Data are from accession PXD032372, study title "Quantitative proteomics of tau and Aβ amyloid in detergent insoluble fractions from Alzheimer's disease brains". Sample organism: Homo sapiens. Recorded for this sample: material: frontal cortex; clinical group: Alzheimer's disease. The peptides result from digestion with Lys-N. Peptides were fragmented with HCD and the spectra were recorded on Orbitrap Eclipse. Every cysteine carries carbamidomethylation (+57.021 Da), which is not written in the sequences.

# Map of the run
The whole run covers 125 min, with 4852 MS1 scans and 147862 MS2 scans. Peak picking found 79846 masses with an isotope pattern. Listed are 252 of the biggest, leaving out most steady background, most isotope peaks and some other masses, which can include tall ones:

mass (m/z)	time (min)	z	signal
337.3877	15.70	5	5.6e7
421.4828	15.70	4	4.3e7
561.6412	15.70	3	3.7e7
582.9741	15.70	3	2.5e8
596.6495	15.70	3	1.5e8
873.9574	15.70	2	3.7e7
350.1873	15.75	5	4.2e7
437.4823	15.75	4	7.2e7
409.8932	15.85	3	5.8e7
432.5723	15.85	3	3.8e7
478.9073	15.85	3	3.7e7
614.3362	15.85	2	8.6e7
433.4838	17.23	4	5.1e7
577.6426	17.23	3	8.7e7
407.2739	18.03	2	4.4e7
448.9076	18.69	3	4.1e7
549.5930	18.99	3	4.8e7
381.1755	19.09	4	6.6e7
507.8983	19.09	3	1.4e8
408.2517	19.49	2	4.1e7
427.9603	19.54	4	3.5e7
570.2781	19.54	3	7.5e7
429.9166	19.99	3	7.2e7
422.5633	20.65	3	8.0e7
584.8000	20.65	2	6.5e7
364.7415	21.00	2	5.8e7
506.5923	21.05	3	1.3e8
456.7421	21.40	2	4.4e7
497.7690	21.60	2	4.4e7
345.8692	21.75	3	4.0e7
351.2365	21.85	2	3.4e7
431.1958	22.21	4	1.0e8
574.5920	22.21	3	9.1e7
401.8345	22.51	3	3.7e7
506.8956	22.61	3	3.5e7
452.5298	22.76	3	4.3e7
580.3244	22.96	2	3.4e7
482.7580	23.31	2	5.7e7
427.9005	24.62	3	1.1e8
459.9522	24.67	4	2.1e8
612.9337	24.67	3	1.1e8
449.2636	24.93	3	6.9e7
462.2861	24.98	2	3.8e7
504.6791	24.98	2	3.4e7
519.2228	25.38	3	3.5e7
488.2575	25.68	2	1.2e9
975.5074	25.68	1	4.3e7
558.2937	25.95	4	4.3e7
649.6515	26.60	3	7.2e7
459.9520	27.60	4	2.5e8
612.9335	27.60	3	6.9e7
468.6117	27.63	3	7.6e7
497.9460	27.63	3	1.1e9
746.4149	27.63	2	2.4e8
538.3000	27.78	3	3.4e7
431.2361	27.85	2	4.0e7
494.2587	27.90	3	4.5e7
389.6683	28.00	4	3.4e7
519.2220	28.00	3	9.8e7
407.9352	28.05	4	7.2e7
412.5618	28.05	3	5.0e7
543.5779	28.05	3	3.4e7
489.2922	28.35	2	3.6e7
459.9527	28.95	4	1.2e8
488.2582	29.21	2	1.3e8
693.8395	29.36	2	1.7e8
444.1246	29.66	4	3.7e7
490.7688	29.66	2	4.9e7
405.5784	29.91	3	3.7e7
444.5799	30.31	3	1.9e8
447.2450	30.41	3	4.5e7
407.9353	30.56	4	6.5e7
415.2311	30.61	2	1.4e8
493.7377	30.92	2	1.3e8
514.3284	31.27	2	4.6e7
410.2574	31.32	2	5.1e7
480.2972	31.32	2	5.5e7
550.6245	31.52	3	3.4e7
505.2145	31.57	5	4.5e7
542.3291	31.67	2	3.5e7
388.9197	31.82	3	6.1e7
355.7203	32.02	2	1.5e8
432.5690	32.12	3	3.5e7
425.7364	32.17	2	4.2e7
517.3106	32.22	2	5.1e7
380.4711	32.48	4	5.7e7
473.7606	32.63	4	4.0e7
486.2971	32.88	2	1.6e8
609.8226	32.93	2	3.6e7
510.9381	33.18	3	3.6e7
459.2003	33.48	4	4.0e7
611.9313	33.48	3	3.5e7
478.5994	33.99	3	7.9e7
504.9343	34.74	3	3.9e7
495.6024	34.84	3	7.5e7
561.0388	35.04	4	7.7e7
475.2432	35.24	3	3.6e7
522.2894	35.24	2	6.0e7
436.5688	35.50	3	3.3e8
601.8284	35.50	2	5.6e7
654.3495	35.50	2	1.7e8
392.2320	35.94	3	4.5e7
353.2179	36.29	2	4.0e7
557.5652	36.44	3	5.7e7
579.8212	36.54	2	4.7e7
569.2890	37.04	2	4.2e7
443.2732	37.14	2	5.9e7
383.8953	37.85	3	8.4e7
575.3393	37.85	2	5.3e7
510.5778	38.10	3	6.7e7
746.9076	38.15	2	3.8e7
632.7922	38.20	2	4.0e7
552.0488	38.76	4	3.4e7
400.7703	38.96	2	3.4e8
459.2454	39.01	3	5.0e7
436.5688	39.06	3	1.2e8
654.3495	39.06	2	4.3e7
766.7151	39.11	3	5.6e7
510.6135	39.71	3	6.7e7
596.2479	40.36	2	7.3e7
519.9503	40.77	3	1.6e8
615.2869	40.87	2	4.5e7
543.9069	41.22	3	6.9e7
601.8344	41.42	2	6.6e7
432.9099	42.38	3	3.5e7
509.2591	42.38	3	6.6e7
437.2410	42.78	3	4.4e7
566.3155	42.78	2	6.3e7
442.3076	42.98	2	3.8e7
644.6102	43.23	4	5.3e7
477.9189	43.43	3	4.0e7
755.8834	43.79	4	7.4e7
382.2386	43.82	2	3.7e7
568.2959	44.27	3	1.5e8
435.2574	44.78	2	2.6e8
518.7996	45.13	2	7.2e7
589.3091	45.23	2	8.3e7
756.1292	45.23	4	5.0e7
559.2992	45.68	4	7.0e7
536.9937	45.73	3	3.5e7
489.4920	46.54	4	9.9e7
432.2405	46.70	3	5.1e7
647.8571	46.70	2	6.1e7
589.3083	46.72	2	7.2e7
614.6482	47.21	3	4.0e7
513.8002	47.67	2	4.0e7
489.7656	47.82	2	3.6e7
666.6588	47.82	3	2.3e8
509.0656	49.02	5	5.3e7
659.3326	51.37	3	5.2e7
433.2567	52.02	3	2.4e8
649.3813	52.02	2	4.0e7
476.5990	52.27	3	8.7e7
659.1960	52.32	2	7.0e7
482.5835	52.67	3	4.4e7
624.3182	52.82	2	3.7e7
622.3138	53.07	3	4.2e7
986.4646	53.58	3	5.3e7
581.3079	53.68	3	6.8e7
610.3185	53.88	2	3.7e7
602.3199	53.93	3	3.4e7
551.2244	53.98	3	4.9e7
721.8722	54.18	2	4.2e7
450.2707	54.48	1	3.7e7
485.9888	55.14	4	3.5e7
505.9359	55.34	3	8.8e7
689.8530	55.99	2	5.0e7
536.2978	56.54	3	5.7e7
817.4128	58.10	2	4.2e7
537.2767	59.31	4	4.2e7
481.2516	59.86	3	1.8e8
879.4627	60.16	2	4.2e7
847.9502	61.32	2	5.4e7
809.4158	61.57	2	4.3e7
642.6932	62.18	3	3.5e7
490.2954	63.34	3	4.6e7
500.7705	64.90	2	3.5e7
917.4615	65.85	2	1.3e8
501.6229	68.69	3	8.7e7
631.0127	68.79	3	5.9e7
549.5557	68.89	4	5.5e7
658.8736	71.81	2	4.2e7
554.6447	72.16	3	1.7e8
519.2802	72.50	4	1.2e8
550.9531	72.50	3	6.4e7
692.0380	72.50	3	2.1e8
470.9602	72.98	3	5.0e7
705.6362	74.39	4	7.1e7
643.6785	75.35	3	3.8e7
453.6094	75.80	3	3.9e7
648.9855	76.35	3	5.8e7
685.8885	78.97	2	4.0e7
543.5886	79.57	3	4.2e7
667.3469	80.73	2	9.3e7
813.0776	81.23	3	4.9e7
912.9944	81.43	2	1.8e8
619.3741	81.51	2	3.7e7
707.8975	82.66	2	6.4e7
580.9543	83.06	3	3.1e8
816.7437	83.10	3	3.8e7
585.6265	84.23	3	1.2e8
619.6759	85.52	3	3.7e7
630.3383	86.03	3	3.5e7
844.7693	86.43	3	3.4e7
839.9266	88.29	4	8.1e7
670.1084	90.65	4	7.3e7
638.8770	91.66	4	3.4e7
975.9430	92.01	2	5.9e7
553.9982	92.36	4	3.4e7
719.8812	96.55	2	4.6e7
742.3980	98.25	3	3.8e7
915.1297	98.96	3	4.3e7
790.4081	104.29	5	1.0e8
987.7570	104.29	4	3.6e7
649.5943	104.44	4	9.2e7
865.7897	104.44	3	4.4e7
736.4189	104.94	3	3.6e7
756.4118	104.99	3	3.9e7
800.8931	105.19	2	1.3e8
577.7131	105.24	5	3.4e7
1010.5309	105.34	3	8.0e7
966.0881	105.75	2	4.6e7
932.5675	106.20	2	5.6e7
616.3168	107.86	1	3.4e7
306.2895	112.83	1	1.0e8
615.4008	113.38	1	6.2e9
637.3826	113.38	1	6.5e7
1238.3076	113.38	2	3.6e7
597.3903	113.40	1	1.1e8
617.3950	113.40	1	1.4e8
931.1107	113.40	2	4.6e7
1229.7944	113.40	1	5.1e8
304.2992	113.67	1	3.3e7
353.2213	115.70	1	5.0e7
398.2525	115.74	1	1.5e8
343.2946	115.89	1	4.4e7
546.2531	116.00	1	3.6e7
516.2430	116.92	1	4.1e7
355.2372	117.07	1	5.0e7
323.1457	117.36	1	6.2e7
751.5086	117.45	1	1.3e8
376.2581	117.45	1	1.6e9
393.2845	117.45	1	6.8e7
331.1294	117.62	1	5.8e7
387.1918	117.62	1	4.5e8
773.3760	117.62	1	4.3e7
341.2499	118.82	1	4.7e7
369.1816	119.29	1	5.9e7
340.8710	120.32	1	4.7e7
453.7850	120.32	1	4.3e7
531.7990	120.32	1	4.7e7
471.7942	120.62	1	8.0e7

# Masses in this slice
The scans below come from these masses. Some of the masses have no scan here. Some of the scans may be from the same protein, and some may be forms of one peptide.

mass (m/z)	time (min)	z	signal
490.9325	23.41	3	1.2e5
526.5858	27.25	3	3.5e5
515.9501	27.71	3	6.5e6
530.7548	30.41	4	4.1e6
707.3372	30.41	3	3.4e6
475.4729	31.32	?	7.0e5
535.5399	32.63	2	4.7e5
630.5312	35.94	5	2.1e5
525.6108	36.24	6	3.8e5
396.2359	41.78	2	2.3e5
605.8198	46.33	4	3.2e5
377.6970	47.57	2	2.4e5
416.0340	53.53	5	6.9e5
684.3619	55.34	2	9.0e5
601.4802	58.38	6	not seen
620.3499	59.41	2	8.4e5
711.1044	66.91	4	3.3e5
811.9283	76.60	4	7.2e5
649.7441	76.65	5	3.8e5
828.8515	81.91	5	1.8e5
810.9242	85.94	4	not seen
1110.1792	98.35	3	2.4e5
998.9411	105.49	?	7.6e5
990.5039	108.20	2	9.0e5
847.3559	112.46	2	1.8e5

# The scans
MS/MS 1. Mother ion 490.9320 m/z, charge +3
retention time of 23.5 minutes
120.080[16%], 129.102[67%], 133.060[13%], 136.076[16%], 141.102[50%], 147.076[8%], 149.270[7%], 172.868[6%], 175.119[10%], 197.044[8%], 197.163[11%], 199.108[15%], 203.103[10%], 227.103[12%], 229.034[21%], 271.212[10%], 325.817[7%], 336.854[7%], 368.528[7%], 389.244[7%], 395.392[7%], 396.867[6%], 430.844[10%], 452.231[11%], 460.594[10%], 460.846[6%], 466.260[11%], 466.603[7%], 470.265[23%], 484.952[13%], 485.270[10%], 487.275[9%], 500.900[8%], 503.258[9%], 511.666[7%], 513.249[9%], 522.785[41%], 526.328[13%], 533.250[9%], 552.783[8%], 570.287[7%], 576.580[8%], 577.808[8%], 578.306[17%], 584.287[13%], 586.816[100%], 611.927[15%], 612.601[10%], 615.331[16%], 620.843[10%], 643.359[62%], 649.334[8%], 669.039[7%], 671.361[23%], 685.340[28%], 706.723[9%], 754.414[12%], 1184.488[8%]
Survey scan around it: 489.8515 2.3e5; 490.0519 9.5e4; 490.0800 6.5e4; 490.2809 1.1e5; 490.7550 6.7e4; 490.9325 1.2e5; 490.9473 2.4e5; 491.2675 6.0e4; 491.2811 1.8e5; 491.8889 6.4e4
Peptide: none found

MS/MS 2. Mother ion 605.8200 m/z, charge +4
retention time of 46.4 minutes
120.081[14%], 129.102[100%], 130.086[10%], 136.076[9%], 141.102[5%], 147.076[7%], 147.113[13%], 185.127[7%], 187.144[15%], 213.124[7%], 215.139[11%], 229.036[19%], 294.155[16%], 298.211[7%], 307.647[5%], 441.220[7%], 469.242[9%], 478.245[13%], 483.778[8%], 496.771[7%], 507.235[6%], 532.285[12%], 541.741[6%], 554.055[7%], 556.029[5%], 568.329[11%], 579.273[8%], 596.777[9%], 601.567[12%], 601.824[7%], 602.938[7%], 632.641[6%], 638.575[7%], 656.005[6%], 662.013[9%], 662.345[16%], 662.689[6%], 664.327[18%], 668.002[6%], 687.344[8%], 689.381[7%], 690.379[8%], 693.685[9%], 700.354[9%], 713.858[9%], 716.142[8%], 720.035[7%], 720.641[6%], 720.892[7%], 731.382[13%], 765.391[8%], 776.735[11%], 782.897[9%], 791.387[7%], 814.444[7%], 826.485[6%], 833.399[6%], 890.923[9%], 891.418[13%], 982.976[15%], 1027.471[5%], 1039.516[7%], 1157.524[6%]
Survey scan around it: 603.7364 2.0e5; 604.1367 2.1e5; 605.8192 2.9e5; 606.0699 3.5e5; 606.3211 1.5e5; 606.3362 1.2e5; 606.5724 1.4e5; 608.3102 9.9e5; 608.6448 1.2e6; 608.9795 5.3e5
Peptide: KTLLALGCHVGISDEHAEDKVK
How sure: highly likely
Source protein: Ryanodine receptor 2 (RYR2, Q92736)
Peaks accounted for:
120.081[14%] [?], 129.102[100%] [y1-H2O], 130.086[10%] [y1-NH3], 136.076[9%] [?], 141.102[5%] [?], 147.076[7%] [?], 147.113[13%] [y1], 185.127[7%] [?], 187.144[15%] [?], 213.124[7%] [b2-NH3], 215.139[11%] [?], 229.036[19%] [?], 294.155[16%] [int HVG], 298.211[7%] [int LLA], 307.647[5%] [?], 441.220[7%] [?], 469.242[9%] [y8-H2O 2+], 478.245[13%] [y8 2+], 483.778[8%] [?], 496.771[7%] [?], 507.235[6%] [?], 532.285[12%] [b15 3+], 541.741[6%] [?], 554.055[7%] [?], 556.029[5%] [?], 568.329[11%] [?], 579.273[8%] [y10 2+], 596.777[9%] [?], 601.567[12%] [prec-NH3 4+], 601.824[7%] [?], 602.938[7%] [?], 632.641[6%] [?], 638.575[7%] [?], 656.005[6%] [?], 662.013[9%] [?], 662.345[16%] [?], 662.689[6%] [?], 664.327[18%] [y12 2+], 668.002[6%] [?], 687.344[8%] [?], 689.381[7%] [y6], 690.379[8%] [?], 693.685[9%] [?], 700.354[9%] [?], 713.858[9%] [y13 2+], 716.142[8%] [?], 720.035[7%] [?], 720.641[6%] [?], 720.892[7%] [?], 731.382[13%] [?], 765.391[8%] [?], 776.735[11%] [?], 782.897[9%] [?], 791.387[7%] [?], 814.444[7%] [?], 826.485[6%] [?], 833.399[6%] [?], 890.923[9%] [y16 2+], 891.418[13%] [y16 2+ 13C], 982.976[15%] [y18 2+], 1027.471[5%] [?], 1039.516[7%] [y19 2+], 1157.524[6%] [?]

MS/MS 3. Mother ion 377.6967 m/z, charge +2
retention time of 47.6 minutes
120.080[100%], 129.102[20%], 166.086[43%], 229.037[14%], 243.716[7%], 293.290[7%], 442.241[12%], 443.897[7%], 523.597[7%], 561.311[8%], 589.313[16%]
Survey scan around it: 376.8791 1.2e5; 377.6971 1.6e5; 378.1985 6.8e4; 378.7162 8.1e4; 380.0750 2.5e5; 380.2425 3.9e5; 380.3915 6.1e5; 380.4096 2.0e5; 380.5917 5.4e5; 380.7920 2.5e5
Peptide: KGGAAGFF
How sure: highly likely
Source protein: Intermembrane lipid transfer protein VPS13A (VPS13A, Q96RL7)
Peaks accounted for:
120.080[100%] [imm F], 129.102[20%] [?], 166.086[43%] [y1], 229.037[14%] [?], 243.716[7%] [?], 293.290[7%] [?], 442.241[12%] [b6], 443.897[7%] [?], 523.597[7%] [?], 561.311[8%] [a7], 589.313[16%] [b7]

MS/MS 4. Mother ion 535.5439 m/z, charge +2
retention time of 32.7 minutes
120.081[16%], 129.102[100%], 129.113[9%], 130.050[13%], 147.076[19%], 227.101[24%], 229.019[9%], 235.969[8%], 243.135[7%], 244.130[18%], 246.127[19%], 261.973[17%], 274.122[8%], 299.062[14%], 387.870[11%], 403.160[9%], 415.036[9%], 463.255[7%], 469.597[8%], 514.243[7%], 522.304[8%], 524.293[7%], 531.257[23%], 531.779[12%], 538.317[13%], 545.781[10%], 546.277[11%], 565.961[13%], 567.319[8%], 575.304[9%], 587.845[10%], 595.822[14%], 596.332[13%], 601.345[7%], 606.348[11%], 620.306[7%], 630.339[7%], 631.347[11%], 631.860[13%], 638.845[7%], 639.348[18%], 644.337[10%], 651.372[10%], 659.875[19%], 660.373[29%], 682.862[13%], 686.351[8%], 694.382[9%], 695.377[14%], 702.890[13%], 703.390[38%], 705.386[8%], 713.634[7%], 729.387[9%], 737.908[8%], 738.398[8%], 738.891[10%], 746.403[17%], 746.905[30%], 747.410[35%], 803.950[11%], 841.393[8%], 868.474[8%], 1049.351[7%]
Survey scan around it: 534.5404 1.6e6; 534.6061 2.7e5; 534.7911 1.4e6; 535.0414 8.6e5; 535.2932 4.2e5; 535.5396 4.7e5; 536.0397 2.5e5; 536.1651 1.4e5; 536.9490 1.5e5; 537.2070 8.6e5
Peptide: no peptide assigned

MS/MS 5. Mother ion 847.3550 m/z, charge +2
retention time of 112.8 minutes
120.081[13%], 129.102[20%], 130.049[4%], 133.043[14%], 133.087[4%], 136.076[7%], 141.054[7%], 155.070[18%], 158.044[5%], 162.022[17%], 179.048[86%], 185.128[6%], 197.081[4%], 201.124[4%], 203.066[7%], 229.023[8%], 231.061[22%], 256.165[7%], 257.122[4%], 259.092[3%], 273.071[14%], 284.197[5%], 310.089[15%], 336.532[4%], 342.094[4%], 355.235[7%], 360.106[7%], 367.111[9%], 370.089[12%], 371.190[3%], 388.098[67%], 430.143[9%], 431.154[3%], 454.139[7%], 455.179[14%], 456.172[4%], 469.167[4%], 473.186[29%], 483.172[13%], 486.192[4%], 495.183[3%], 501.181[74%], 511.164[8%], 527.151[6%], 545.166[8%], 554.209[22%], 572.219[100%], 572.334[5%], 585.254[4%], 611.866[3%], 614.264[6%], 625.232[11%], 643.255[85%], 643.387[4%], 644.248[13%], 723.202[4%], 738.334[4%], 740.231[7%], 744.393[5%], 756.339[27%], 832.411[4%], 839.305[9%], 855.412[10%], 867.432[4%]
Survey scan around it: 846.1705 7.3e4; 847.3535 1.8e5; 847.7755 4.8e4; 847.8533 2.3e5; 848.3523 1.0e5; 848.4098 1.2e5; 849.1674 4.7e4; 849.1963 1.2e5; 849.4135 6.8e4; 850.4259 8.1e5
Peptide: [+42.0106]-DDDIAALVVDNGSGMC
How sure: almost certain
Source protein: Actin, cytoplasmic 1 (ACTB, P60709)
Peaks accounted for:
120.081[13%] [?], 129.102[20%] [?], 130.049[4%] [a1], 133.043[14%] [imm C(cam)], 133.087[4%] [?], 136.076[7%] [?], 141.054[7%] [?], 155.070[18%] [?], 158.044[5%] [b1], 162.022[17%] [?], 179.048[86%] [y1], 185.128[6%] [int IA], 197.081[4%] [?], 201.124[4%] [?], 203.066[7%] [int DD-CO], 229.023[8%] [?], 231.061[22%] [int DD], 256.165[7%] [int IAA], 257.122[4%] [?], 259.092[3%] [?], 273.071[14%] [b2], 284.197[5%] [int ALV], 310.089[15%] [y2], 336.532[4%] [?], 342.094[4%] [?], 355.235[7%] [int AALV], 360.106[7%] [a3], 367.111[9%] [y3], 370.089[12%] [b3-H2O], 371.190[3%] [int DIAA], 388.098[67%] [b3], 430.143[9%] [?], 431.154[3%] [?], 454.139[7%] [y4], 455.179[14%] [?], 456.172[4%] [?], 469.167[4%] [?], 473.186[29%] [a4], 483.172[13%] [b4-H2O], 486.192[4%] [?], 495.183[3%] [?], 501.181[74%] [b4], 511.164[8%] [y5], 527.151[6%] [?], 545.166[8%] [?], 554.209[22%] [b5-H2O], 572.219[100%] [b5], 572.334[5%] [?], 585.254[4%] [?], 611.866[3%] [?], 614.264[6%] [?], 625.232[11%] [?], 643.255[85%] [b6], 643.387[4%] [?], 644.248[13%] [?], 723.202[4%] [y7-NH3], 738.334[4%] [b7-H2O], 740.231[7%] [y7], 744.393[5%] [?], 756.339[27%] [b7], 832.411[4%] [?], 839.305[9%] [y8], 855.412[10%] [b8], 867.432[4%] [?]

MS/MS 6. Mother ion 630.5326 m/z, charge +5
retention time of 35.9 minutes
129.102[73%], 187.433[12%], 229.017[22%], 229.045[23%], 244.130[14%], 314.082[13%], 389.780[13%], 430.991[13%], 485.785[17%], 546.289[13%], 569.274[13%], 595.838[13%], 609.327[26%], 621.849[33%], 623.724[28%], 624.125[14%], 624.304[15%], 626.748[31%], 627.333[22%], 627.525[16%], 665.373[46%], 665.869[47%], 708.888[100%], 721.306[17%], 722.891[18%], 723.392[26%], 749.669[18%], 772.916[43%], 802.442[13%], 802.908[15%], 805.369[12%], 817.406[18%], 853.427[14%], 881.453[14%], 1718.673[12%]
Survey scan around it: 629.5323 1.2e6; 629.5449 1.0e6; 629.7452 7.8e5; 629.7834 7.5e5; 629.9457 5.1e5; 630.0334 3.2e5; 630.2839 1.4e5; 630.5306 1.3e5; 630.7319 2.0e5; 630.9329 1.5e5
Peptide: KSSLREKDTATLNCQSSGSKPAARLTWR
How sure: highly likely
Source protein: Cell adhesion molecule 3 (CADM3, Q8N126)
Peaks accounted for:
129.102[73%] [?], 187.433[12%] [?], 229.017[22%] [?], 229.045[23%] [?], 244.130[14%] [int KD], 314.082[13%] [?], 389.780[13%] [?], 430.991[13%] [?], 485.785[17%] [y8 2+], 546.289[13%] [?], 569.274[13%] [?], 595.838[13%] [?], 609.327[26%] [b11 2+], 621.849[33%] [?], 623.724[28%] [?], 624.125[14%] [?], 624.304[15%] [?], 626.748[31%] [?], 627.333[22%] [?], 627.525[16%] [?], 665.373[46%] [y12 2+], 665.869[47%] [b12 2+], 708.888[100%] [y13 2+], 721.306[17%] [?], 722.891[18%] [b13 2+], 723.392[26%] [b13 2+ 13C], 749.669[18%] [?], 772.916[43%] [y14 2+], 802.442[13%] [?], 802.908[15%] [b14 2+], 805.369[12%] [?], 817.406[18%] [?], 853.427[14%] [?], 881.453[14%] [?], 1718.673[12%] [?]

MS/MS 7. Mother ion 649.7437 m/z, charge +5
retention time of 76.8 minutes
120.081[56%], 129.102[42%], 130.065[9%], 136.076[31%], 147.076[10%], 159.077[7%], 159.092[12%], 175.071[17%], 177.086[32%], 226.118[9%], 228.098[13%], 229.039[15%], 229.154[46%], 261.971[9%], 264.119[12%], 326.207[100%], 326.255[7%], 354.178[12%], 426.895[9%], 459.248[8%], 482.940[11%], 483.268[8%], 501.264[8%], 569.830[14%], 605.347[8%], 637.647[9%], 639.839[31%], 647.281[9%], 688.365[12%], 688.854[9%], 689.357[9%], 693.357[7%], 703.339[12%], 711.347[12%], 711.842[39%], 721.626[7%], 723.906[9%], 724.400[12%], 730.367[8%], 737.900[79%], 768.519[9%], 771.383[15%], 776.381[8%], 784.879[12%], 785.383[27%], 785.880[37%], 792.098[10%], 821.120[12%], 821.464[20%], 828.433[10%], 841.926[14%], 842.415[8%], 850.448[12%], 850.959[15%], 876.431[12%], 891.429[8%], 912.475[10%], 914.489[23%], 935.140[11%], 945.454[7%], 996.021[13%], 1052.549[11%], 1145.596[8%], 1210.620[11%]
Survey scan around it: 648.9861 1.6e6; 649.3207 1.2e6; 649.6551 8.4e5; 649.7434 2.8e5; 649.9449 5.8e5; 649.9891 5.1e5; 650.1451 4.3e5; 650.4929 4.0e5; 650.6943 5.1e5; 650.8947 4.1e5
Peptide: KLLLHCEGRGNPVPQQYLWEKEGSVPPL
How sure: highly likely
Source protein: Cell adhesion molecule 3 (CADM3, Q8N126)
Peaks accounted for:
120.081[56%] [?], 129.102[42%] [?], 130.065[9%] [?], 136.076[31%] [imm Y], 147.076[10%] [?], 159.077[7%] [?], 159.092[12%] [imm W], 175.071[17%] [?], 177.086[32%] [?], 226.118[9%] [?], 228.098[13%] [?], 229.039[15%] [?], 229.154[46%] [y2], 261.971[9%] [?], 264.119[12%] [?], 326.207[100%] [y3], 326.255[7%] [?], 354.178[12%] [int PQQ], 426.895[9%] [b11 3+], 459.248[8%] [b12 3+], 482.940[11%] [?], 483.268[8%] [?], 501.264[8%] [?], 569.830[14%] [?], 605.347[8%] [?], 637.647[9%] [?], 639.839[31%] [b11 2+], 647.281[9%] [?], 688.365[12%] [b12 2+], 688.854[9%] [?], 689.357[9%] [?], 693.357[7%] [?], 703.339[12%] [?], 711.347[12%] [?], 711.842[39%] [?], 721.626[7%] [?], 723.906[9%] [?], 724.400[12%] [?], 730.367[8%] [?], 737.900[79%] [b13 2+], 768.519[9%] [?], 771.383[15%] [?], 776.381[8%] [?], 784.879[12%] [?], 785.383[27%] [?], 785.880[37%] [?], 792.098[10%] [?], 821.120[12%] [?], 821.464[20%] [?], 828.433[10%] [?], 841.926[14%] [?], 842.415[8%] [?], 850.448[12%] [b15 2+], 850.959[15%] [?], 876.431[12%] [?], 891.429[8%] [?], 912.475[10%] [?], 914.489[23%] [b16 2+], 935.140[11%] [?], 945.454[7%] [?], 996.021[13%] [b17 2+], 1052.549[11%] [b18 2+], 1145.596[8%] [b19 2+], 1210.620[11%] [?]

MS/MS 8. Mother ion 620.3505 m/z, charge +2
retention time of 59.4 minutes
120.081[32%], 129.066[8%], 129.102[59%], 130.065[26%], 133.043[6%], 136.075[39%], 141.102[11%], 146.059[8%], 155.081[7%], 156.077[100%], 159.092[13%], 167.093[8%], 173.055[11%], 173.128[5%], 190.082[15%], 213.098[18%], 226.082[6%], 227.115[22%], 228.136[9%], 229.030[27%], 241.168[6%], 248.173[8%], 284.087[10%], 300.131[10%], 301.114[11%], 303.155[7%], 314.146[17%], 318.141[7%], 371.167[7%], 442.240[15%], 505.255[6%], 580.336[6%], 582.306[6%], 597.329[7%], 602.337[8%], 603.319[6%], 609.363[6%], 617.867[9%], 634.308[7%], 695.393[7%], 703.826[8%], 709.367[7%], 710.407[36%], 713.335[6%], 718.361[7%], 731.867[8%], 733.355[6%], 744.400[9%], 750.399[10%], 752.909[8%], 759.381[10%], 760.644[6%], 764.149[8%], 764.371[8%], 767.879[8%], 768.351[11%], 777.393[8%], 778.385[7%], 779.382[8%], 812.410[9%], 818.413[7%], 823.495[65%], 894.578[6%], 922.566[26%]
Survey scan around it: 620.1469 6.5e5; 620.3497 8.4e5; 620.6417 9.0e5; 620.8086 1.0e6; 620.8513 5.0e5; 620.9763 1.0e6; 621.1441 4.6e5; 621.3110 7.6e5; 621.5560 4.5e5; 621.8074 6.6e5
Peptide: KPIEEIIVQNG
How sure: almost certain
Source protein: Rab GDP dissociation inhibitor beta (GDI2, P50395)
Peaks accounted for:
120.081[32%] [?], 129.066[8%] [?], 129.102[59%] [?], 130.065[26%] [?], 133.043[6%] [?], 136.075[39%] [?], 141.102[11%] [?], 146.059[8%] [?], 155.081[7%] [?], 156.077[100%] [?], 159.092[13%] [?], 167.093[8%] [?], 173.055[11%] [y2-NH3], 173.128[5%] [?], 190.082[15%] [y2], 213.098[18%] [?], 226.082[6%] [?], 227.115[22%] [?], 228.136[9%] [?], 229.030[27%] [?], 241.168[6%] [?], 248.173[8%] [?], 284.087[10%] [?], 300.131[10%] [y3-H2O], 301.114[11%] [y3-NH3], 303.155[7%] [?], 314.146[17%] [?], 318.141[7%] [y3], 371.167[7%] [?], 442.240[15%] [?], 505.255[6%] [?], 580.336[6%] [?], 582.306[6%] [?], 597.329[7%] [b5], 602.337[8%] [?], 603.319[6%] [?], 609.363[6%] [?], 617.867[9%] [?], 634.308[7%] [?], 695.393[7%] [?], 703.826[8%] [?], 709.367[7%] [?], 710.407[36%] [b6], 713.335[6%] [?], 718.361[7%] [?], 731.867[8%] [?], 733.355[6%] [?], 744.400[9%] [?], 750.399[10%] [?], 752.909[8%] [?], 759.381[10%] [?], 760.644[6%] [?], 764.149[8%] [?], 764.371[8%] [?], 767.879[8%] [?], 768.351[11%] [?], 777.393[8%] [?], 778.385[7%] [?], 779.382[8%] [?], 812.410[9%] [?], 818.413[7%] [?], 823.495[65%] [b7], 894.578[6%] [?], 922.566[26%] [b8]

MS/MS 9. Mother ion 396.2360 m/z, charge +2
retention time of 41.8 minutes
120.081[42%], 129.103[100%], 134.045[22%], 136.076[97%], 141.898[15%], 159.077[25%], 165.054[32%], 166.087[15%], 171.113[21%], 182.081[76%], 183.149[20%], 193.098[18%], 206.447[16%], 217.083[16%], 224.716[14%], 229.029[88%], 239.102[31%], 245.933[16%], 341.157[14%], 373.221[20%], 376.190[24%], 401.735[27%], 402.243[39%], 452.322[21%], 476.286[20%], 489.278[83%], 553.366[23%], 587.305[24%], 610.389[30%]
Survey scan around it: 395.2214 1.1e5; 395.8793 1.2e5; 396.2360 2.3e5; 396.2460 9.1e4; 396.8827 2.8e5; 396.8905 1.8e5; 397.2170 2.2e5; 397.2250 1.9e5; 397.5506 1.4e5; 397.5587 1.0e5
Peptide: KPIITGY
How sure: highly likely
Source protein: Cell adhesion molecule 3 (CADM3, Q8N126)
Peaks accounted for:
120.081[42%] [?], 129.103[100%] [?], 134.045[22%] [?], 136.076[97%] [imm Y], 141.898[15%] [?], 159.077[25%] [?], 165.054[32%] [?], 166.087[15%] [?], 171.113[21%] [?], 182.081[76%] [y1], 183.149[20%] [?], 193.098[18%] [?], 206.447[16%] [?], 217.083[16%] [?], 224.716[14%] [?], 229.029[88%] [?], 239.102[31%] [y2], 245.933[16%] [?], 341.157[14%] [?], 373.221[20%] [?], 376.190[24%] [?], 401.735[27%] [?], 402.243[39%] [?], 452.322[21%] [b4], 476.286[20%] [?], 489.278[83%] [?], 553.366[23%] [b5], 587.305[24%] [?], 610.389[30%] [b6]

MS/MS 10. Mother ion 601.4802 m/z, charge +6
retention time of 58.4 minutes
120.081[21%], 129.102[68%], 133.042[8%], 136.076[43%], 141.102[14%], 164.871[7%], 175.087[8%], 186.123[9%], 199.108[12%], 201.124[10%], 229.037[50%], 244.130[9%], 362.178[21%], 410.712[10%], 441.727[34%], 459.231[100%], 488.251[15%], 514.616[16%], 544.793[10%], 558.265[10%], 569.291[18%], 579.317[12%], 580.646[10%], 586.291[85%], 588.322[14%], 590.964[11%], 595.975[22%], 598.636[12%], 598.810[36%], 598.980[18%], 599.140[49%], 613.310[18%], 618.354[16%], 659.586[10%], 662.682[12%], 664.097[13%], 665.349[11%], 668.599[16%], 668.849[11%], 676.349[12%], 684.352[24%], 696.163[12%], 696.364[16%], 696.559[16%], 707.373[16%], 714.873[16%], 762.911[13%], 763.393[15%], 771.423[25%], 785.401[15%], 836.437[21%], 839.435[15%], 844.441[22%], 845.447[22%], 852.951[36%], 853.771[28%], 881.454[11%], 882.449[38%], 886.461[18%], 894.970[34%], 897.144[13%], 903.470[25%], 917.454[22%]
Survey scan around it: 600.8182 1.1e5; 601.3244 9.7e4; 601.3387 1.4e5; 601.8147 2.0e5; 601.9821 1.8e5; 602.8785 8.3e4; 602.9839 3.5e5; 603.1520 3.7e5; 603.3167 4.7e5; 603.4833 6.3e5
Peptide: KGADRSTSQRIEVLYTPTAMIRPDPPHPREGQ
How sure: highly likely
Source protein: Cell adhesion molecule 3 (CADM3, Q8N126)
Peaks accounted for:
120.081[21%] [b3-H2O 2+], 129.102[68%] [?], 133.042[8%] [?], 136.076[43%] [imm Y], 141.102[14%] [?], 164.871[7%] [?], 175.087[8%] [?], 186.123[9%] [b2], 199.108[12%] [?], 201.124[10%] [?], 229.037[50%] [?], 244.130[9%] [?], 362.178[21%] [y6 2+], 410.712[10%] [?], 441.727[34%] [?], 459.231[100%] [y8 2+], 488.251[15%] [?], 514.616[16%] [b14 3+], 544.793[10%] [?], 558.265[10%] [?], 569.291[18%] [?], 579.317[12%] [?], 580.646[10%] [?], 586.291[85%] [y5], 588.322[14%] [?], 590.964[11%] [?], 595.975[22%] [?], 598.636[12%] [prec-NH3 6+], 598.810[36%] [?], 598.980[18%] [?], 599.140[49%] [?], 613.310[18%] [?], 618.354[16%] [?], 659.586[10%] [?], 662.682[12%] [?], 664.097[13%] [?], 665.349[11%] [b12 2+], 668.599[16%] [?], 668.849[11%] [?], 676.349[12%] [?], 684.352[24%] [?], 696.163[12%] [?], 696.364[16%] [?], 696.559[16%] [?], 707.373[16%] [?], 714.873[16%] [b13 2+], 762.911[13%] [b14-NH3 2+], 763.393[15%] [?], 771.423[25%] [b14 2+], 785.401[15%] [?], 836.437[21%] [?], 839.435[15%] [?], 844.441[22%] [b15-NH3 2+], 845.447[22%] [?], 852.951[36%] [b15 2+], 853.771[28%] [?], 881.454[11%] [?], 882.449[38%] [?], 886.461[18%] [?], 894.970[34%] [b16-NH3 2+], 897.144[13%] [?], 903.470[25%] [b16 2+], 917.454[22%] [y8]

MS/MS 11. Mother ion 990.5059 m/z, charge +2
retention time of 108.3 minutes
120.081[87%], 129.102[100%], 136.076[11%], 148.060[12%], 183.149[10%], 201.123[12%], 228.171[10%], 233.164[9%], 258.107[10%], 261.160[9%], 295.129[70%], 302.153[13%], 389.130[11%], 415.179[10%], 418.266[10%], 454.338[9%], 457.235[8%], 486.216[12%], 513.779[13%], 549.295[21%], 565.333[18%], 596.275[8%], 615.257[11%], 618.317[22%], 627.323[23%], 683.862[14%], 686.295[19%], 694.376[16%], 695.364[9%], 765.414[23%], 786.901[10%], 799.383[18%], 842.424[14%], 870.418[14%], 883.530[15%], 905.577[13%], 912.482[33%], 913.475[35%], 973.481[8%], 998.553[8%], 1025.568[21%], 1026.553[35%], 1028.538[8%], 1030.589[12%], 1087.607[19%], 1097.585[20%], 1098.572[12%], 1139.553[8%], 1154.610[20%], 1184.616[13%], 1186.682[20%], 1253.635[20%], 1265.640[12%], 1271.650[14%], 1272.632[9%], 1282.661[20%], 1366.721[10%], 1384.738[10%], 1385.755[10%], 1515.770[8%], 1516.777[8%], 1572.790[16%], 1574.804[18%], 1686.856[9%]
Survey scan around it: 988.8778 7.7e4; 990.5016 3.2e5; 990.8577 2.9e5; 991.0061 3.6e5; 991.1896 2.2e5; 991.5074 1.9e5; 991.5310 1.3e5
Peptide: KVPSTEAEALASSLMGLFE
How sure: almost certain
Source protein: Rab GDP dissociation inhibitor beta (GDI2, P50395)
Peaks accounted for:
120.081[87%] [imm F], 129.102[100%] [?], 136.076[11%] [?], 148.060[12%] [y1], 183.149[10%] [?], 201.123[12%] [int SL], 228.171[10%] [b2], 233.164[9%] [int LF-CO], 258.107[10%] [?], 261.160[9%] [int LF], 295.129[70%] [y2], 302.153[13%] [int LMG], 389.130[11%] [?], 415.179[10%] [?], 418.266[10%] [?], 454.338[9%] [?], 457.235[8%] [b9 2+], 486.216[12%] [int PSTEA], 513.779[13%] [b10 2+], 549.295[21%] [b11 2+], 565.333[18%] [?], 596.275[8%] [y5], 615.257[11%] [?], 618.317[22%] [?], 627.323[23%] [b13-H2O 2+], 683.862[14%] [b14-H2O 2+], 686.295[19%] [?], 694.376[16%] [?], 695.364[9%] [?], 765.414[23%] [?], 786.901[10%] [b16 2+], 799.383[18%] [?], 842.424[14%] [b8], 870.418[14%] [?], 883.530[15%] [?], 905.577[13%] [?], 912.482[33%] [?], 913.475[35%] [?], 973.481[8%] [?], 998.553[8%] [a10], 1025.568[21%] [?], 1026.553[35%] [b10], 1028.538[8%] [?], 1030.589[12%] [?], 1087.607[19%] [?], 1097.585[20%] [b11], 1098.572[12%] [?], 1139.553[8%] [?], 1154.610[20%] [?], 1184.616[13%] [b12], 1186.682[20%] [?], 1253.635[20%] [b13-H2O], 1265.640[12%] [?], 1271.650[14%] [b13], 1272.632[9%] [?], 1282.661[20%] [?], 1366.721[10%] [b14-H2O], 1384.738[10%] [b14], 1385.755[10%] [?], 1515.770[8%] [b15], 1516.777[8%] [b15 13C], 1572.790[16%] [b16], 1574.804[18%] [?], 1686.856[9%] [?]

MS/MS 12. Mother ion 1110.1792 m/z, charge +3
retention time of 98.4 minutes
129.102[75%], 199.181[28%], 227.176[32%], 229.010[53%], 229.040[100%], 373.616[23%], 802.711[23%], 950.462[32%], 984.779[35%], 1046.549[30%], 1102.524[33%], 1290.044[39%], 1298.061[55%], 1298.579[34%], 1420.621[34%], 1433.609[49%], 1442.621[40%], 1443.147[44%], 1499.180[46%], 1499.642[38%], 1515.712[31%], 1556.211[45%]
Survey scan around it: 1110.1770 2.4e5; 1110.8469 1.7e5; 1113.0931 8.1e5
Peptide: no confident match

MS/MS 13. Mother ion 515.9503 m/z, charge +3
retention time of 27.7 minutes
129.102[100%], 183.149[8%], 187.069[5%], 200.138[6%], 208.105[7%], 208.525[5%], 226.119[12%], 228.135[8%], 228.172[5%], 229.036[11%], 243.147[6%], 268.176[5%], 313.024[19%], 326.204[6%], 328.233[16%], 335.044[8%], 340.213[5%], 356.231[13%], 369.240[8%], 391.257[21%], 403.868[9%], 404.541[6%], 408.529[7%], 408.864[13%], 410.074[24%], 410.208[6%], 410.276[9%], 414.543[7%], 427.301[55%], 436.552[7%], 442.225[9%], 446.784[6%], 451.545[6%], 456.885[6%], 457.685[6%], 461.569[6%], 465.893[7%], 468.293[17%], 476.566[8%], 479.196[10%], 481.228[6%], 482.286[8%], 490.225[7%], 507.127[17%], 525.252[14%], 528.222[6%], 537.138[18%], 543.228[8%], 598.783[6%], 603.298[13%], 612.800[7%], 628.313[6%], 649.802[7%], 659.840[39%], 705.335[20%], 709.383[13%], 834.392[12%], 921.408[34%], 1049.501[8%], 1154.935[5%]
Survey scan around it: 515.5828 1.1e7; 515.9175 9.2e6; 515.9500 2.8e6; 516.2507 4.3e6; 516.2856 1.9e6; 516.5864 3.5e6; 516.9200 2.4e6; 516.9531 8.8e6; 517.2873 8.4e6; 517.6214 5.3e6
Peptide: KVIGVKSEGEIARC
How sure: almost certain
Source protein: Rab GDP dissociation inhibitor beta (GDI2, P50395)
Peaks accounted for:
129.102[100%] [?], 183.149[8%] [?], 187.069[5%] [?], 200.138[6%] [?], 208.105[7%] [?], 208.525[5%] [?], 226.119[12%] [?], 228.135[8%] [?], 228.172[5%] [b2], 229.036[11%] [?], 243.147[6%] [?], 268.176[5%] [?], 313.024[19%] [?], 326.204[6%] [?], 328.233[16%] [?], 335.044[8%] [?], 340.213[5%] [?], 356.231[13%] [?], 369.240[8%] [?], 391.257[21%] [?], 403.868[9%] [?], 404.541[6%] [?], 408.529[7%] [?], 408.864[13%] [?], 410.074[24%] [?], 410.208[6%] [?], 410.276[9%] [?], 414.543[7%] [?], 427.301[55%] [?], 436.552[7%] [?], 442.225[9%] [?], 446.784[6%] [?], 451.545[6%] [?], 456.885[6%] [?], 457.685[6%] [?], 461.569[6%] [?], 465.893[7%] [?], 468.293[17%] [?], 476.566[8%] [?], 479.196[10%] [?], 481.228[6%] [?], 482.286[8%] [?], 490.225[7%] [?], 507.127[17%] [?], 525.252[14%] [y9 2+], 528.222[6%] [?], 537.138[18%] [?], 543.228[8%] [?], 598.783[6%] [?], 603.298[13%] [y11 2+], 612.800[7%] [?], 628.313[6%] [?], 649.802[7%] [?], 659.840[39%] [y12 2+], 705.335[20%] [y6], 709.383[13%] [y13 2+], 834.392[12%] [?], 921.408[34%] [y8], 1049.501[8%] [y9], 1154.935[5%] [?]

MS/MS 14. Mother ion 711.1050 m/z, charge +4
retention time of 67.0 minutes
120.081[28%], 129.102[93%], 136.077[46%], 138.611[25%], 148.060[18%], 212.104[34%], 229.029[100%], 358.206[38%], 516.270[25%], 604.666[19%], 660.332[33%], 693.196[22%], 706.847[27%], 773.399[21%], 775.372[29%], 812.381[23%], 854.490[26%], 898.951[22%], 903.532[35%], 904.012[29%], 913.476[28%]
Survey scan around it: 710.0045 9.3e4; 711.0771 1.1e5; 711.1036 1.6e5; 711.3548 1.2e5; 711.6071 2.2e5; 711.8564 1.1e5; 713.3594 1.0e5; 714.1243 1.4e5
Peptide: KFCGTFAILHVRDVTTGYDSSQPNK
How sure: about even
Source protein: Glucose 1,6-bisphosphate synthase (PGM2L1, Q6PCE3), if the peptide is right
Peaks accounted for:
120.081[28%] [imm F], 129.102[93%] [y1-H2O], 136.077[46%] [imm Y], 138.611[25%] [?], 148.060[18%] [?], 212.104[34%] [?], 229.029[100%] [?], 358.206[38%] [y3], 516.270[25%] [?], 604.666[19%] [?], 660.332[33%] [y6], 693.196[22%] [?], 706.847[27%] [prec-NH3 4+], 773.399[21%] [b13 2+], 775.372[29%] [y7], 812.381[23%] [b7], 854.490[26%] [?], 898.951[22%] [?], 903.532[35%] [?], 904.012[29%] [?], 913.476[28%] [?]

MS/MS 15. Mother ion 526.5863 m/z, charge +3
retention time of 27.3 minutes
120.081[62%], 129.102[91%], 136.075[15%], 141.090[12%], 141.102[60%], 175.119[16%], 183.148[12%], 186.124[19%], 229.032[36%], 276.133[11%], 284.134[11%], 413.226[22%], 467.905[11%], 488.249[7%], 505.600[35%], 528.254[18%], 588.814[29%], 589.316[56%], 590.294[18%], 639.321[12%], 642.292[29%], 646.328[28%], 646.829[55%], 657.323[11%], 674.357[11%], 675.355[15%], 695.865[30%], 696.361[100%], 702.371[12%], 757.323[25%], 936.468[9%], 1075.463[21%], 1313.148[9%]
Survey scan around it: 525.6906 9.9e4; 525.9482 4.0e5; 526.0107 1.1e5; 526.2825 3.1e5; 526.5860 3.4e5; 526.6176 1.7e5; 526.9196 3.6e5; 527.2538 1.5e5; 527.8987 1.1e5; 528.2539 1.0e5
Peptide: KVFQGNFDNDTHR
How sure: almost certain
Source protein: EGF-like repeat and discoidin I-like domain-containing protein 3 (EDIL3, O43854)
Peaks accounted for:
120.081[62%] [imm F], 129.102[91%] [?], 136.075[15%] [?], 141.090[12%] [?], 141.102[60%] [?], 175.119[16%] [y1], 183.148[12%] [?], 186.124[19%] [?], 229.032[36%] [?], 276.133[11%] [?], 284.134[11%] [?], 413.226[22%] [y3], 467.905[11%] [?], 488.249[7%] [?], 505.600[35%] [?], 528.254[18%] [y4], 588.814[29%] [?], 589.316[56%] [?], 590.294[18%] [?], 639.321[12%] [?], 642.292[29%] [y5], 646.328[28%] [?], 646.829[55%] [?], 657.323[11%] [b6-NH3], 674.357[11%] [b6], 675.355[15%] [?], 695.865[30%] [?], 696.361[100%] [?], 702.371[12%] [?], 757.323[25%] [y6], 936.468[9%] [b8], 1075.463[21%] [y9], 1313.148[9%] [?]

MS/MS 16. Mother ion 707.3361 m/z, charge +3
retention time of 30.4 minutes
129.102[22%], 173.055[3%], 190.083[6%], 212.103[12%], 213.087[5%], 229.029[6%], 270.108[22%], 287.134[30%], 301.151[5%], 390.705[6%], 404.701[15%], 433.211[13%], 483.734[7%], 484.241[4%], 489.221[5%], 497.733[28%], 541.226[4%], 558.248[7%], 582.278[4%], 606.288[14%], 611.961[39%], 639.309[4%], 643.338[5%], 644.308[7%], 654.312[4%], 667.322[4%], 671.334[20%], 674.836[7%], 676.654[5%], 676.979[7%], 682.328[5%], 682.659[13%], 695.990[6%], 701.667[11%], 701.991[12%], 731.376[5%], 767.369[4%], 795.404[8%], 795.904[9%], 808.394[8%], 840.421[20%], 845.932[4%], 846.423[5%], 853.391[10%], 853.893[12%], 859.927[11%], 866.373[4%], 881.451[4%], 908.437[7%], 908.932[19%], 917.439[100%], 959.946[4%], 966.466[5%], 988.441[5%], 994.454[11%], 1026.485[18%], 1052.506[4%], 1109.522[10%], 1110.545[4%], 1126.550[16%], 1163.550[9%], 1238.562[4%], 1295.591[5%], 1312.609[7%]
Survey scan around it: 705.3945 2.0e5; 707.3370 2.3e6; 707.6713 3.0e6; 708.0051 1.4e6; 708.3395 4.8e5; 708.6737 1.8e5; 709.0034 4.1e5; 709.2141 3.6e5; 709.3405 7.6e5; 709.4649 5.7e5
Peptide: KGDQELHGEPTRIQEDPNG
How sure: almost certain
Source protein: Cell adhesion molecule 3 (CADM3, Q8N126)
Peaks accounted for:
129.102[22%] [?], 173.055[3%] [y2-NH3], 190.083[6%] [y2], 212.103[12%] [int PN], 213.087[5%] [int DP], 229.029[6%] [?], 270.108[22%] [y3-NH3], 287.134[30%] [y3], 301.151[5%] [b3], 390.705[6%] [?], 404.701[15%] [b7 2+], 433.211[13%] [b8 2+], 483.734[7%] [?], 484.241[4%] [?], 489.221[5%] [b9-NH3 2+], 497.733[28%] [b9 2+], 541.226[4%] [b5-NH3], 558.248[7%] [b5], 582.278[4%] [?], 606.288[14%] [?], 611.961[39%] [?], 639.309[4%] [?], 643.338[5%] [a6], 644.308[7%] [?], 654.312[4%] [b6-NH3], 667.322[4%] [?], 671.334[20%] [b6], 674.836[7%] [b12 2+], 676.654[5%] [?], 676.979[7%] [?], 682.328[5%] [?], 682.659[13%] [?], 695.990[6%] [?], 701.667[11%] [prec-NH3 3+], 701.991[12%] [?], 731.376[5%] [b13 2+], 767.369[4%] [?], 795.404[8%] [b14 2+], 795.904[9%] [b14 2+ 13C], 808.394[8%] [b7], 840.421[20%] [?], 845.932[4%] [?], 846.423[5%] [?], 853.391[10%] [?], 853.893[12%] [?], 859.927[11%] [b15 2+], 866.373[4%] [?], 881.451[4%] [?], 908.437[7%] [b16-H2O 2+], 908.932[19%] [b16-NH3 2+], 917.439[100%] [b16 2+], 959.946[4%] [?], 966.466[5%] [a9], 988.441[5%] [?], 994.454[11%] [b9], 1026.485[18%] [?], 1052.506[4%] [?], 1109.522[10%] [y10-NH3], 1110.545[4%] [?], 1126.550[16%] [y10], 1163.550[9%] [?], 1238.562[4%] [y11-NH3], 1295.591[5%] [y12-NH3], 1312.609[7%] [y12]

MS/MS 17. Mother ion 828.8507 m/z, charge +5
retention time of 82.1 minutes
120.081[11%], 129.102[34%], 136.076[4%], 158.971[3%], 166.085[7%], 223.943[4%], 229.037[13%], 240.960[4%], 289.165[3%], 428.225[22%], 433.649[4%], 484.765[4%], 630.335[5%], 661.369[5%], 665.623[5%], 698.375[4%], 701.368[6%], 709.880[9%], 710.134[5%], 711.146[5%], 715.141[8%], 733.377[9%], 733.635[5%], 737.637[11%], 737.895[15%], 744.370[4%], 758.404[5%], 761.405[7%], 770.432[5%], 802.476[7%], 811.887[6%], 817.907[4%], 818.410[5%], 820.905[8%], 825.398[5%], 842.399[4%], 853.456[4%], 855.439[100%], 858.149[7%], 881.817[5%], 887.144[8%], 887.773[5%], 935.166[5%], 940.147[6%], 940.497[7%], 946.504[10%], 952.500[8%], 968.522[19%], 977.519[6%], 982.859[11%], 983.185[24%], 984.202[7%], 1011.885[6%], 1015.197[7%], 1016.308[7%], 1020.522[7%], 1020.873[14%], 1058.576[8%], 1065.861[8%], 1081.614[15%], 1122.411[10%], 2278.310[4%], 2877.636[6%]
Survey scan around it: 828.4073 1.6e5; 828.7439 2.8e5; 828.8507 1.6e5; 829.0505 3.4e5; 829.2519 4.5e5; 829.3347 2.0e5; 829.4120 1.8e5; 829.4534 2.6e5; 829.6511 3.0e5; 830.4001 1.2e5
Peptide: KVGQVIRVICILSHPIKNTNDANSCQIIIPQNQVNR
How sure: highly likely
Source protein: Rab GDP dissociation inhibitor beta (GDI2, P50395)
Peaks accounted for:
120.081[11%] [?], 129.102[34%] [?], 136.076[4%] [?], 158.971[3%] [?], 166.085[7%] [?], 223.943[4%] [?], 229.037[13%] [?], 240.960[4%] [?], 289.165[3%] [y2], 428.225[22%] [y7 2+], 433.649[4%] [?], 484.765[4%] [y8 2+], 630.335[5%] [y5], 661.369[5%] [?], 665.623[5%] [?], 698.375[4%] [?], 701.368[6%] [?], 709.880[9%] [?], 710.134[5%] [?], 711.146[5%] [?], 715.141[8%] [?], 733.377[9%] [y12-NH3 2+], 733.635[5%] [?], 737.637[11%] [?], 737.895[15%] [?], 744.370[4%] [?], 758.404[5%] [y6], 761.405[7%] [?], 770.432[5%] [?], 802.476[7%] [b14 2+], 811.887[6%] [?], 817.907[4%] [?], 818.410[5%] [?], 820.905[8%] [?], 825.398[5%] [?], 842.399[4%] [?], 853.456[4%] [?], 855.439[100%] [y7], 858.149[7%] [?], 881.817[5%] [?], 887.144[8%] [?], 887.773[5%] [?], 935.166[5%] [?], 940.147[6%] [b25 3+], 940.497[7%] [?], 946.504[10%] [?], 952.500[8%] [?], 968.522[19%] [y8], 977.519[6%] [?], 982.859[11%] [b26 3+], 983.185[24%] [b26 3+ 13C], 984.202[7%] [?], 1011.885[6%] [?], 1015.197[7%] [?], 1016.308[7%] [?], 1020.522[7%] [?], 1020.873[14%] [?], 1058.576[8%] [?], 1065.861[8%] [?], 1081.614[15%] [y9], 1122.411[10%] [?], 2278.310[4%] [?], 2877.636[6%] [?]

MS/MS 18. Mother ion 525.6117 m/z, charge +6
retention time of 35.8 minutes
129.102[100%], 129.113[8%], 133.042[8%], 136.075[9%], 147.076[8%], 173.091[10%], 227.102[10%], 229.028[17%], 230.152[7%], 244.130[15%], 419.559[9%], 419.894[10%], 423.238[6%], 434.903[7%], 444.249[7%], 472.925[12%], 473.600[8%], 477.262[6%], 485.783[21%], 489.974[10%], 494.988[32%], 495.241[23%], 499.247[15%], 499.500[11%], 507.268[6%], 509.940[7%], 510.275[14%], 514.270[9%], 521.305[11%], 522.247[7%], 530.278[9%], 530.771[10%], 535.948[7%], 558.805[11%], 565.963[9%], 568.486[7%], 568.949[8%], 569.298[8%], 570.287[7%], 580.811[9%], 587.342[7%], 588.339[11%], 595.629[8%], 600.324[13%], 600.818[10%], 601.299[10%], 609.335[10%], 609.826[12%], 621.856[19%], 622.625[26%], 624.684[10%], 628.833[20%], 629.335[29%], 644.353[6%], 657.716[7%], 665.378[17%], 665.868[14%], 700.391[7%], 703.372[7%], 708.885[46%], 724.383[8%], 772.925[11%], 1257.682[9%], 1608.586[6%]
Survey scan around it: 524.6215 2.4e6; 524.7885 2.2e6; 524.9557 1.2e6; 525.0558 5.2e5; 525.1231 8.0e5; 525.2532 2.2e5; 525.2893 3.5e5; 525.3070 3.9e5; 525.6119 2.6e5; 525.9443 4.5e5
The same neutral mass as scan 6, in a different charge state and at about the same time. Recurring here: that scan's b11 2+, b12 2+, y8 2+, y12 2+, y13 2+ and y14 2+.
Peptide: KSSLREKDTATLNCQSSGSKPAARLTWR
How sure: highly likely
Source protein: Cell adhesion molecule 3 (CADM3, Q8N126)
Peaks accounted for:
129.102[100%] [?], 129.113[8%] [imm R], 133.042[8%] [imm C(cam)], 136.075[9%] [?], 147.076[8%] [?], 173.091[10%] [?], 227.102[10%] [?], 229.028[17%] [?], 230.152[7%] [?], 244.130[15%] [?], 419.559[9%] [?], 419.894[10%] [?], 423.238[6%] [?], 434.903[7%] [?], 444.249[7%] [b12 3+], 472.925[12%] [y13 3+], 473.600[8%] [?], 477.262[6%] [y8-NH3 2+], 485.783[21%] [y8 2+], 489.974[10%] [?], 494.988[32%] [?], 495.241[23%] [?], 499.247[15%] [?], 499.500[11%] [?], 507.268[6%] [?], 509.940[7%] [?], 510.275[14%] [?], 514.270[9%] [b9-H2O 2+], 521.305[11%] [?], 522.247[7%] [?], 530.278[9%] [?], 530.771[10%] [?], 535.948[7%] [?], 558.805[11%] [b10 2+], 565.963[9%] [?], 568.486[7%] [?], 568.949[8%] [y15 3+], 569.298[8%] [?], 570.287[7%] [?], 580.811[9%] [?], 587.342[7%] [?], 588.339[11%] [?], 595.629[8%] [?], 600.324[13%] [b11-H2O 2+], 600.818[10%] [b11-NH3 2+], 601.299[10%] [?], 609.335[10%] [b11 2+], 609.826[12%] [?], 621.856[19%] [y11 2+], 622.625[26%] [?], 624.684[10%] [?], 628.833[20%] [?], 629.335[29%] [?], 644.353[6%] [?], 657.716[7%] [?], 665.378[17%] [y12 2+], 665.868[14%] [b12 2+], 700.391[7%] [?], 703.372[7%] [?], 708.885[46%] [y13 2+], 724.383[8%] [?], 772.925[11%] [y14 2+], 1257.682[9%] [?], 1608.586[6%] [?]

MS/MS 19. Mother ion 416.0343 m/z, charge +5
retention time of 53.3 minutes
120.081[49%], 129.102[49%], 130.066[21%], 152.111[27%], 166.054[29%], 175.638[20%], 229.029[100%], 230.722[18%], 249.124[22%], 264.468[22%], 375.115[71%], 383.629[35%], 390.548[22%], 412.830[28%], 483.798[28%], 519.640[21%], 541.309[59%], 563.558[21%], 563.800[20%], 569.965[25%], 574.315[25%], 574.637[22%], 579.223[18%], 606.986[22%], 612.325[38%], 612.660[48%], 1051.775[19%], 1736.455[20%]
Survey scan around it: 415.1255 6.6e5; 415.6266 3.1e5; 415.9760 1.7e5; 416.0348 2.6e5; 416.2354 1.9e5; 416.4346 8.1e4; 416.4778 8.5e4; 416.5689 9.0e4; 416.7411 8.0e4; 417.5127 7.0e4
Peptide: no reliable match

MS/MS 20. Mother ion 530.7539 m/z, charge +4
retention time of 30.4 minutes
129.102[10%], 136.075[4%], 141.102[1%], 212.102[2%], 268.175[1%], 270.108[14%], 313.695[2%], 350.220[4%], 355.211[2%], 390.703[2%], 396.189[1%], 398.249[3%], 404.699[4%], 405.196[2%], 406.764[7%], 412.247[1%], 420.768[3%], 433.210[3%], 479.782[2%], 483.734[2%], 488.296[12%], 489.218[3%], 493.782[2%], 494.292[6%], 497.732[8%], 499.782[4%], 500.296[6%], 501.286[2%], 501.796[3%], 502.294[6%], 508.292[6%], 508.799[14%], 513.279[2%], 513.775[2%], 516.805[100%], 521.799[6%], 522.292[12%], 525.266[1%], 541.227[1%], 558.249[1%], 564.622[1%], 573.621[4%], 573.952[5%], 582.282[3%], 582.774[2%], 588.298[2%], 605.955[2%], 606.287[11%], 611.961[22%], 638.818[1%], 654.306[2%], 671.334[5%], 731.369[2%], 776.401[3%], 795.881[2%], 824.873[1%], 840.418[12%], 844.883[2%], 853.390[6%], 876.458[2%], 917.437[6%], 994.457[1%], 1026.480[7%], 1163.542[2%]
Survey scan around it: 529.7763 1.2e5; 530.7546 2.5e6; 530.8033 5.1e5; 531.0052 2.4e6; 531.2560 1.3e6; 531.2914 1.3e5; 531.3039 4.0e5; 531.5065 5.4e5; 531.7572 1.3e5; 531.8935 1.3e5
Same neutral mass as scan 16, at another charge and at about the same time. The peaks in common include that scan's b5, b6, b7 2+, b8 2+, b9, b9 2+, b13 2+ and b16 2+.
Peptide: KGDQELHGEPTRIQEDPNG
How sure: highly likely
Source protein: Cell adhesion molecule 3 (CADM3, Q8N126)
Peaks accounted for:
129.102[10%] [?], 136.075[4%] [?], 141.102[1%] [?], 212.102[2%] [?], 268.175[1%] [?], 270.108[14%] [y3-NH3], 313.695[2%] [?], 350.220[4%] [?], 355.211[2%] [?], 390.703[2%] [?], 396.189[1%] [b7-NH3 2+], 398.249[3%] [int RIQ], 404.699[4%] [b7 2+], 405.196[2%] [?], 406.764[7%] [?], 412.247[1%] [?], 420.768[3%] [?], 433.210[3%] [b8 2+], 479.782[2%] [?], 483.734[2%] [?], 488.296[12%] [?], 489.218[3%] [b9-NH3 2+], 493.782[2%] [?], 494.292[6%] [?], 497.732[8%] [b9 2+], 499.782[4%] [?], 500.296[6%] [?], 501.286[2%] [?], 501.796[3%] [?], 502.294[6%] [?], 508.292[6%] [?], 508.799[14%] [?], 513.279[2%] [?], 513.775[2%] [?], 516.805[100%] [?], 521.799[6%] [?], 522.292[12%] [?], 525.266[1%] [?], 541.227[1%] [b5-NH3], 558.249[1%] [b5], 564.622[1%] [?], 573.621[4%] [b15 3+], 573.952[5%] [b15 3+ 13C], 582.282[3%] [?], 582.774[2%] [?], 588.298[2%] [?], 605.955[2%] [?], 606.287[11%] [?], 611.961[22%] [b16 3+], 638.818[1%] [?], 654.306[2%] [b6-NH3], 671.334[5%] [b6], 731.369[2%] [b13 2+], 776.401[3%] [?], 795.881[2%] [?], 824.873[1%] [?], 840.418[12%] [?], 844.883[2%] [?], 853.390[6%] [?], 876.458[2%] [?], 917.437[6%] [b16 2+], 994.457[1%] [b9], 1026.480[7%] [?], 1163.542[2%] [?]

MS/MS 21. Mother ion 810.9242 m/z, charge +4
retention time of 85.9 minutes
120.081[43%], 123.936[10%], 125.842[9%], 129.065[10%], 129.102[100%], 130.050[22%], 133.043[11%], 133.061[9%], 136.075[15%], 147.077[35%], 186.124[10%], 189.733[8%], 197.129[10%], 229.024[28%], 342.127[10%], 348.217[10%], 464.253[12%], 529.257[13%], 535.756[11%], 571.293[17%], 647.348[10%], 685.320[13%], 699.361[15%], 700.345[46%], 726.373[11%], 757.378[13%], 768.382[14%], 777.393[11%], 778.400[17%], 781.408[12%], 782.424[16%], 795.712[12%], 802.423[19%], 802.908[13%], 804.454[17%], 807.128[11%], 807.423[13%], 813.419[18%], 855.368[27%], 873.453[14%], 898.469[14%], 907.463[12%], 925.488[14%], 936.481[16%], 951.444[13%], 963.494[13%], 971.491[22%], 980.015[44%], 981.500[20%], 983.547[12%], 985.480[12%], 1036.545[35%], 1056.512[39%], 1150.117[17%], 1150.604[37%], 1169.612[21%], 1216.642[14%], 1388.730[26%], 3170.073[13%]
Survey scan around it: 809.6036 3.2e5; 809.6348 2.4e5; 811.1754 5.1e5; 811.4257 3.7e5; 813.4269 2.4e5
Peptide: KCSGPLGIEGGIISNQQITASSTHRALFGLQ
How sure: highly likely
Source protein: EGF-like repeat and discoidin I-like domain-containing protein 3 (EDIL3, O43854)
Peaks accounted for:
120.081[43%] [imm F], 123.936[10%] [?], 125.842[9%] [?], 129.065[10%] [y1-H2O], 129.102[100%] [?], 130.050[22%] [y1-NH3], 133.043[11%] [imm C(cam)], 133.061[9%] [?], 136.075[15%] [?], 147.077[35%] [y1], 186.124[10%] [?], 189.733[8%] [?], 197.129[10%] [?], 229.024[28%] [?], 342.127[10%] [?], 348.217[10%] [?], 464.253[12%] [y4], 529.257[13%] [?], 535.756[11%] [?], 571.293[17%] [?], 647.348[10%] [?], 685.320[13%] [?], 699.361[15%] [?], 700.345[46%] [b7], 726.373[11%] [?], 757.378[13%] [?], 768.382[14%] [?], 777.393[11%] [?], 778.400[17%] [?], 781.408[12%] [?], 782.424[16%] [?], 795.712[12%] [?], 802.423[19%] [?], 802.908[13%] [?], 804.454[17%] [?], 807.128[11%] [?], 807.423[13%] [?], 813.419[18%] [b8], 855.368[27%] [?], 873.453[14%] [?], 898.469[14%] [?], 907.463[12%] [?], 925.488[14%] [?], 936.481[16%] [y17 2+], 951.444[13%] [?], 963.494[13%] [?], 971.491[22%] [y18-NH3 2+], 980.015[44%] [y18 2+], 981.500[20%] [b10-H2O], 983.547[12%] [?], 985.480[12%] [?], 1036.545[35%] [y19 2+], 1056.512[39%] [b11], 1150.117[17%] [y22 2+], 1150.604[37%] [b23 2+], 1169.612[21%] [b12], 1216.642[14%] [y11], 1388.730[26%] [y13], 3170.073[13%] [?]

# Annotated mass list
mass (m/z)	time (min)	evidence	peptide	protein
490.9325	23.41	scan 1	unknown	-
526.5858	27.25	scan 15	KVFQGNFDNDTHR	EDIL3
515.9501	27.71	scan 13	KVIGVKSEGEIARC	GDI2
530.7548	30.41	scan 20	KGDQELHGEPTRIQEDPNG	CADM3
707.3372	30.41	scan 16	KGDQELHGEPTRIQEDPNG	CADM3
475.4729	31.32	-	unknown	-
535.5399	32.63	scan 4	unknown	-
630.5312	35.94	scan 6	KSSLREKDTATLNCQSSGSKPAARLTWR	CADM3
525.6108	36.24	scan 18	KSSLREKDTATLNCQSSGSKPAARLTWR	CADM3
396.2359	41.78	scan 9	KPIITGY	CADM3
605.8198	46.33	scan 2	KTLLALGCHVGISDEHAEDKVK	RYR2
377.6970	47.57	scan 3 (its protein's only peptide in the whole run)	KGGAAGFF	VPS13A (rests on one peptide)
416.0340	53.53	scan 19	unknown	-
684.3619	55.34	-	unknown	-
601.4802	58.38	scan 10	KGADRSTSQRIEVLYTPTAMIRPDPPHPREGQ	CADM3
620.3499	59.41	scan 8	KPIEEIIVQNG	GDI2
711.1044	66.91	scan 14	KFCGTFAILHVRDVTTGYDSSQPNK (uncertain)	PGM2L1, if the peptide is right
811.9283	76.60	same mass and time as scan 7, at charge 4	KLLLHCEGRGNPVPQQYLWEKEGSVPPL	CADM3
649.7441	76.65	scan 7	KLLLHCEGRGNPVPQQYLWEKEGSVPPL	CADM3
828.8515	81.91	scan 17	KVGQVIRVICILSHPIKNTNDANSCQIIIPQNQVNR	GDI2
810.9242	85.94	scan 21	KCSGPLGIEGGIISNQQITASSTHRALFGLQ	EDIL3
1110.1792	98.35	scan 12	unknown	-
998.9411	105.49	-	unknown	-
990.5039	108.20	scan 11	KVPSTEAEALASSLMGLFE	GDI2
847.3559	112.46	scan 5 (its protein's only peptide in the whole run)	[+42.0106]-DDDIAALVVDNGSGMC	ACTB (rests on one peptide)

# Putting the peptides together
- Scans 6, 7, 9, 10, 16, 18 and 20: 5 peptides of Cell adhesion molecule 3 (CADM3, Q8N126). These scans cover residues 132-185 and 217-276 of its 398 residues.
- Scans 8, 11, 13 and 17: 4 peptides of Rab GDP dissociation inhibitor beta (GDI2, P50395). These scans cover residues 118-136, 253-277 and 293-328 of its 445 residues.
- Scans 15 and 21: 2 peptides of EGF-like repeat and discoidin I-like domain-containing protein 3 (EDIL3, O43854). These scans cover residues 157-187 and 431-443 of its 480 residues.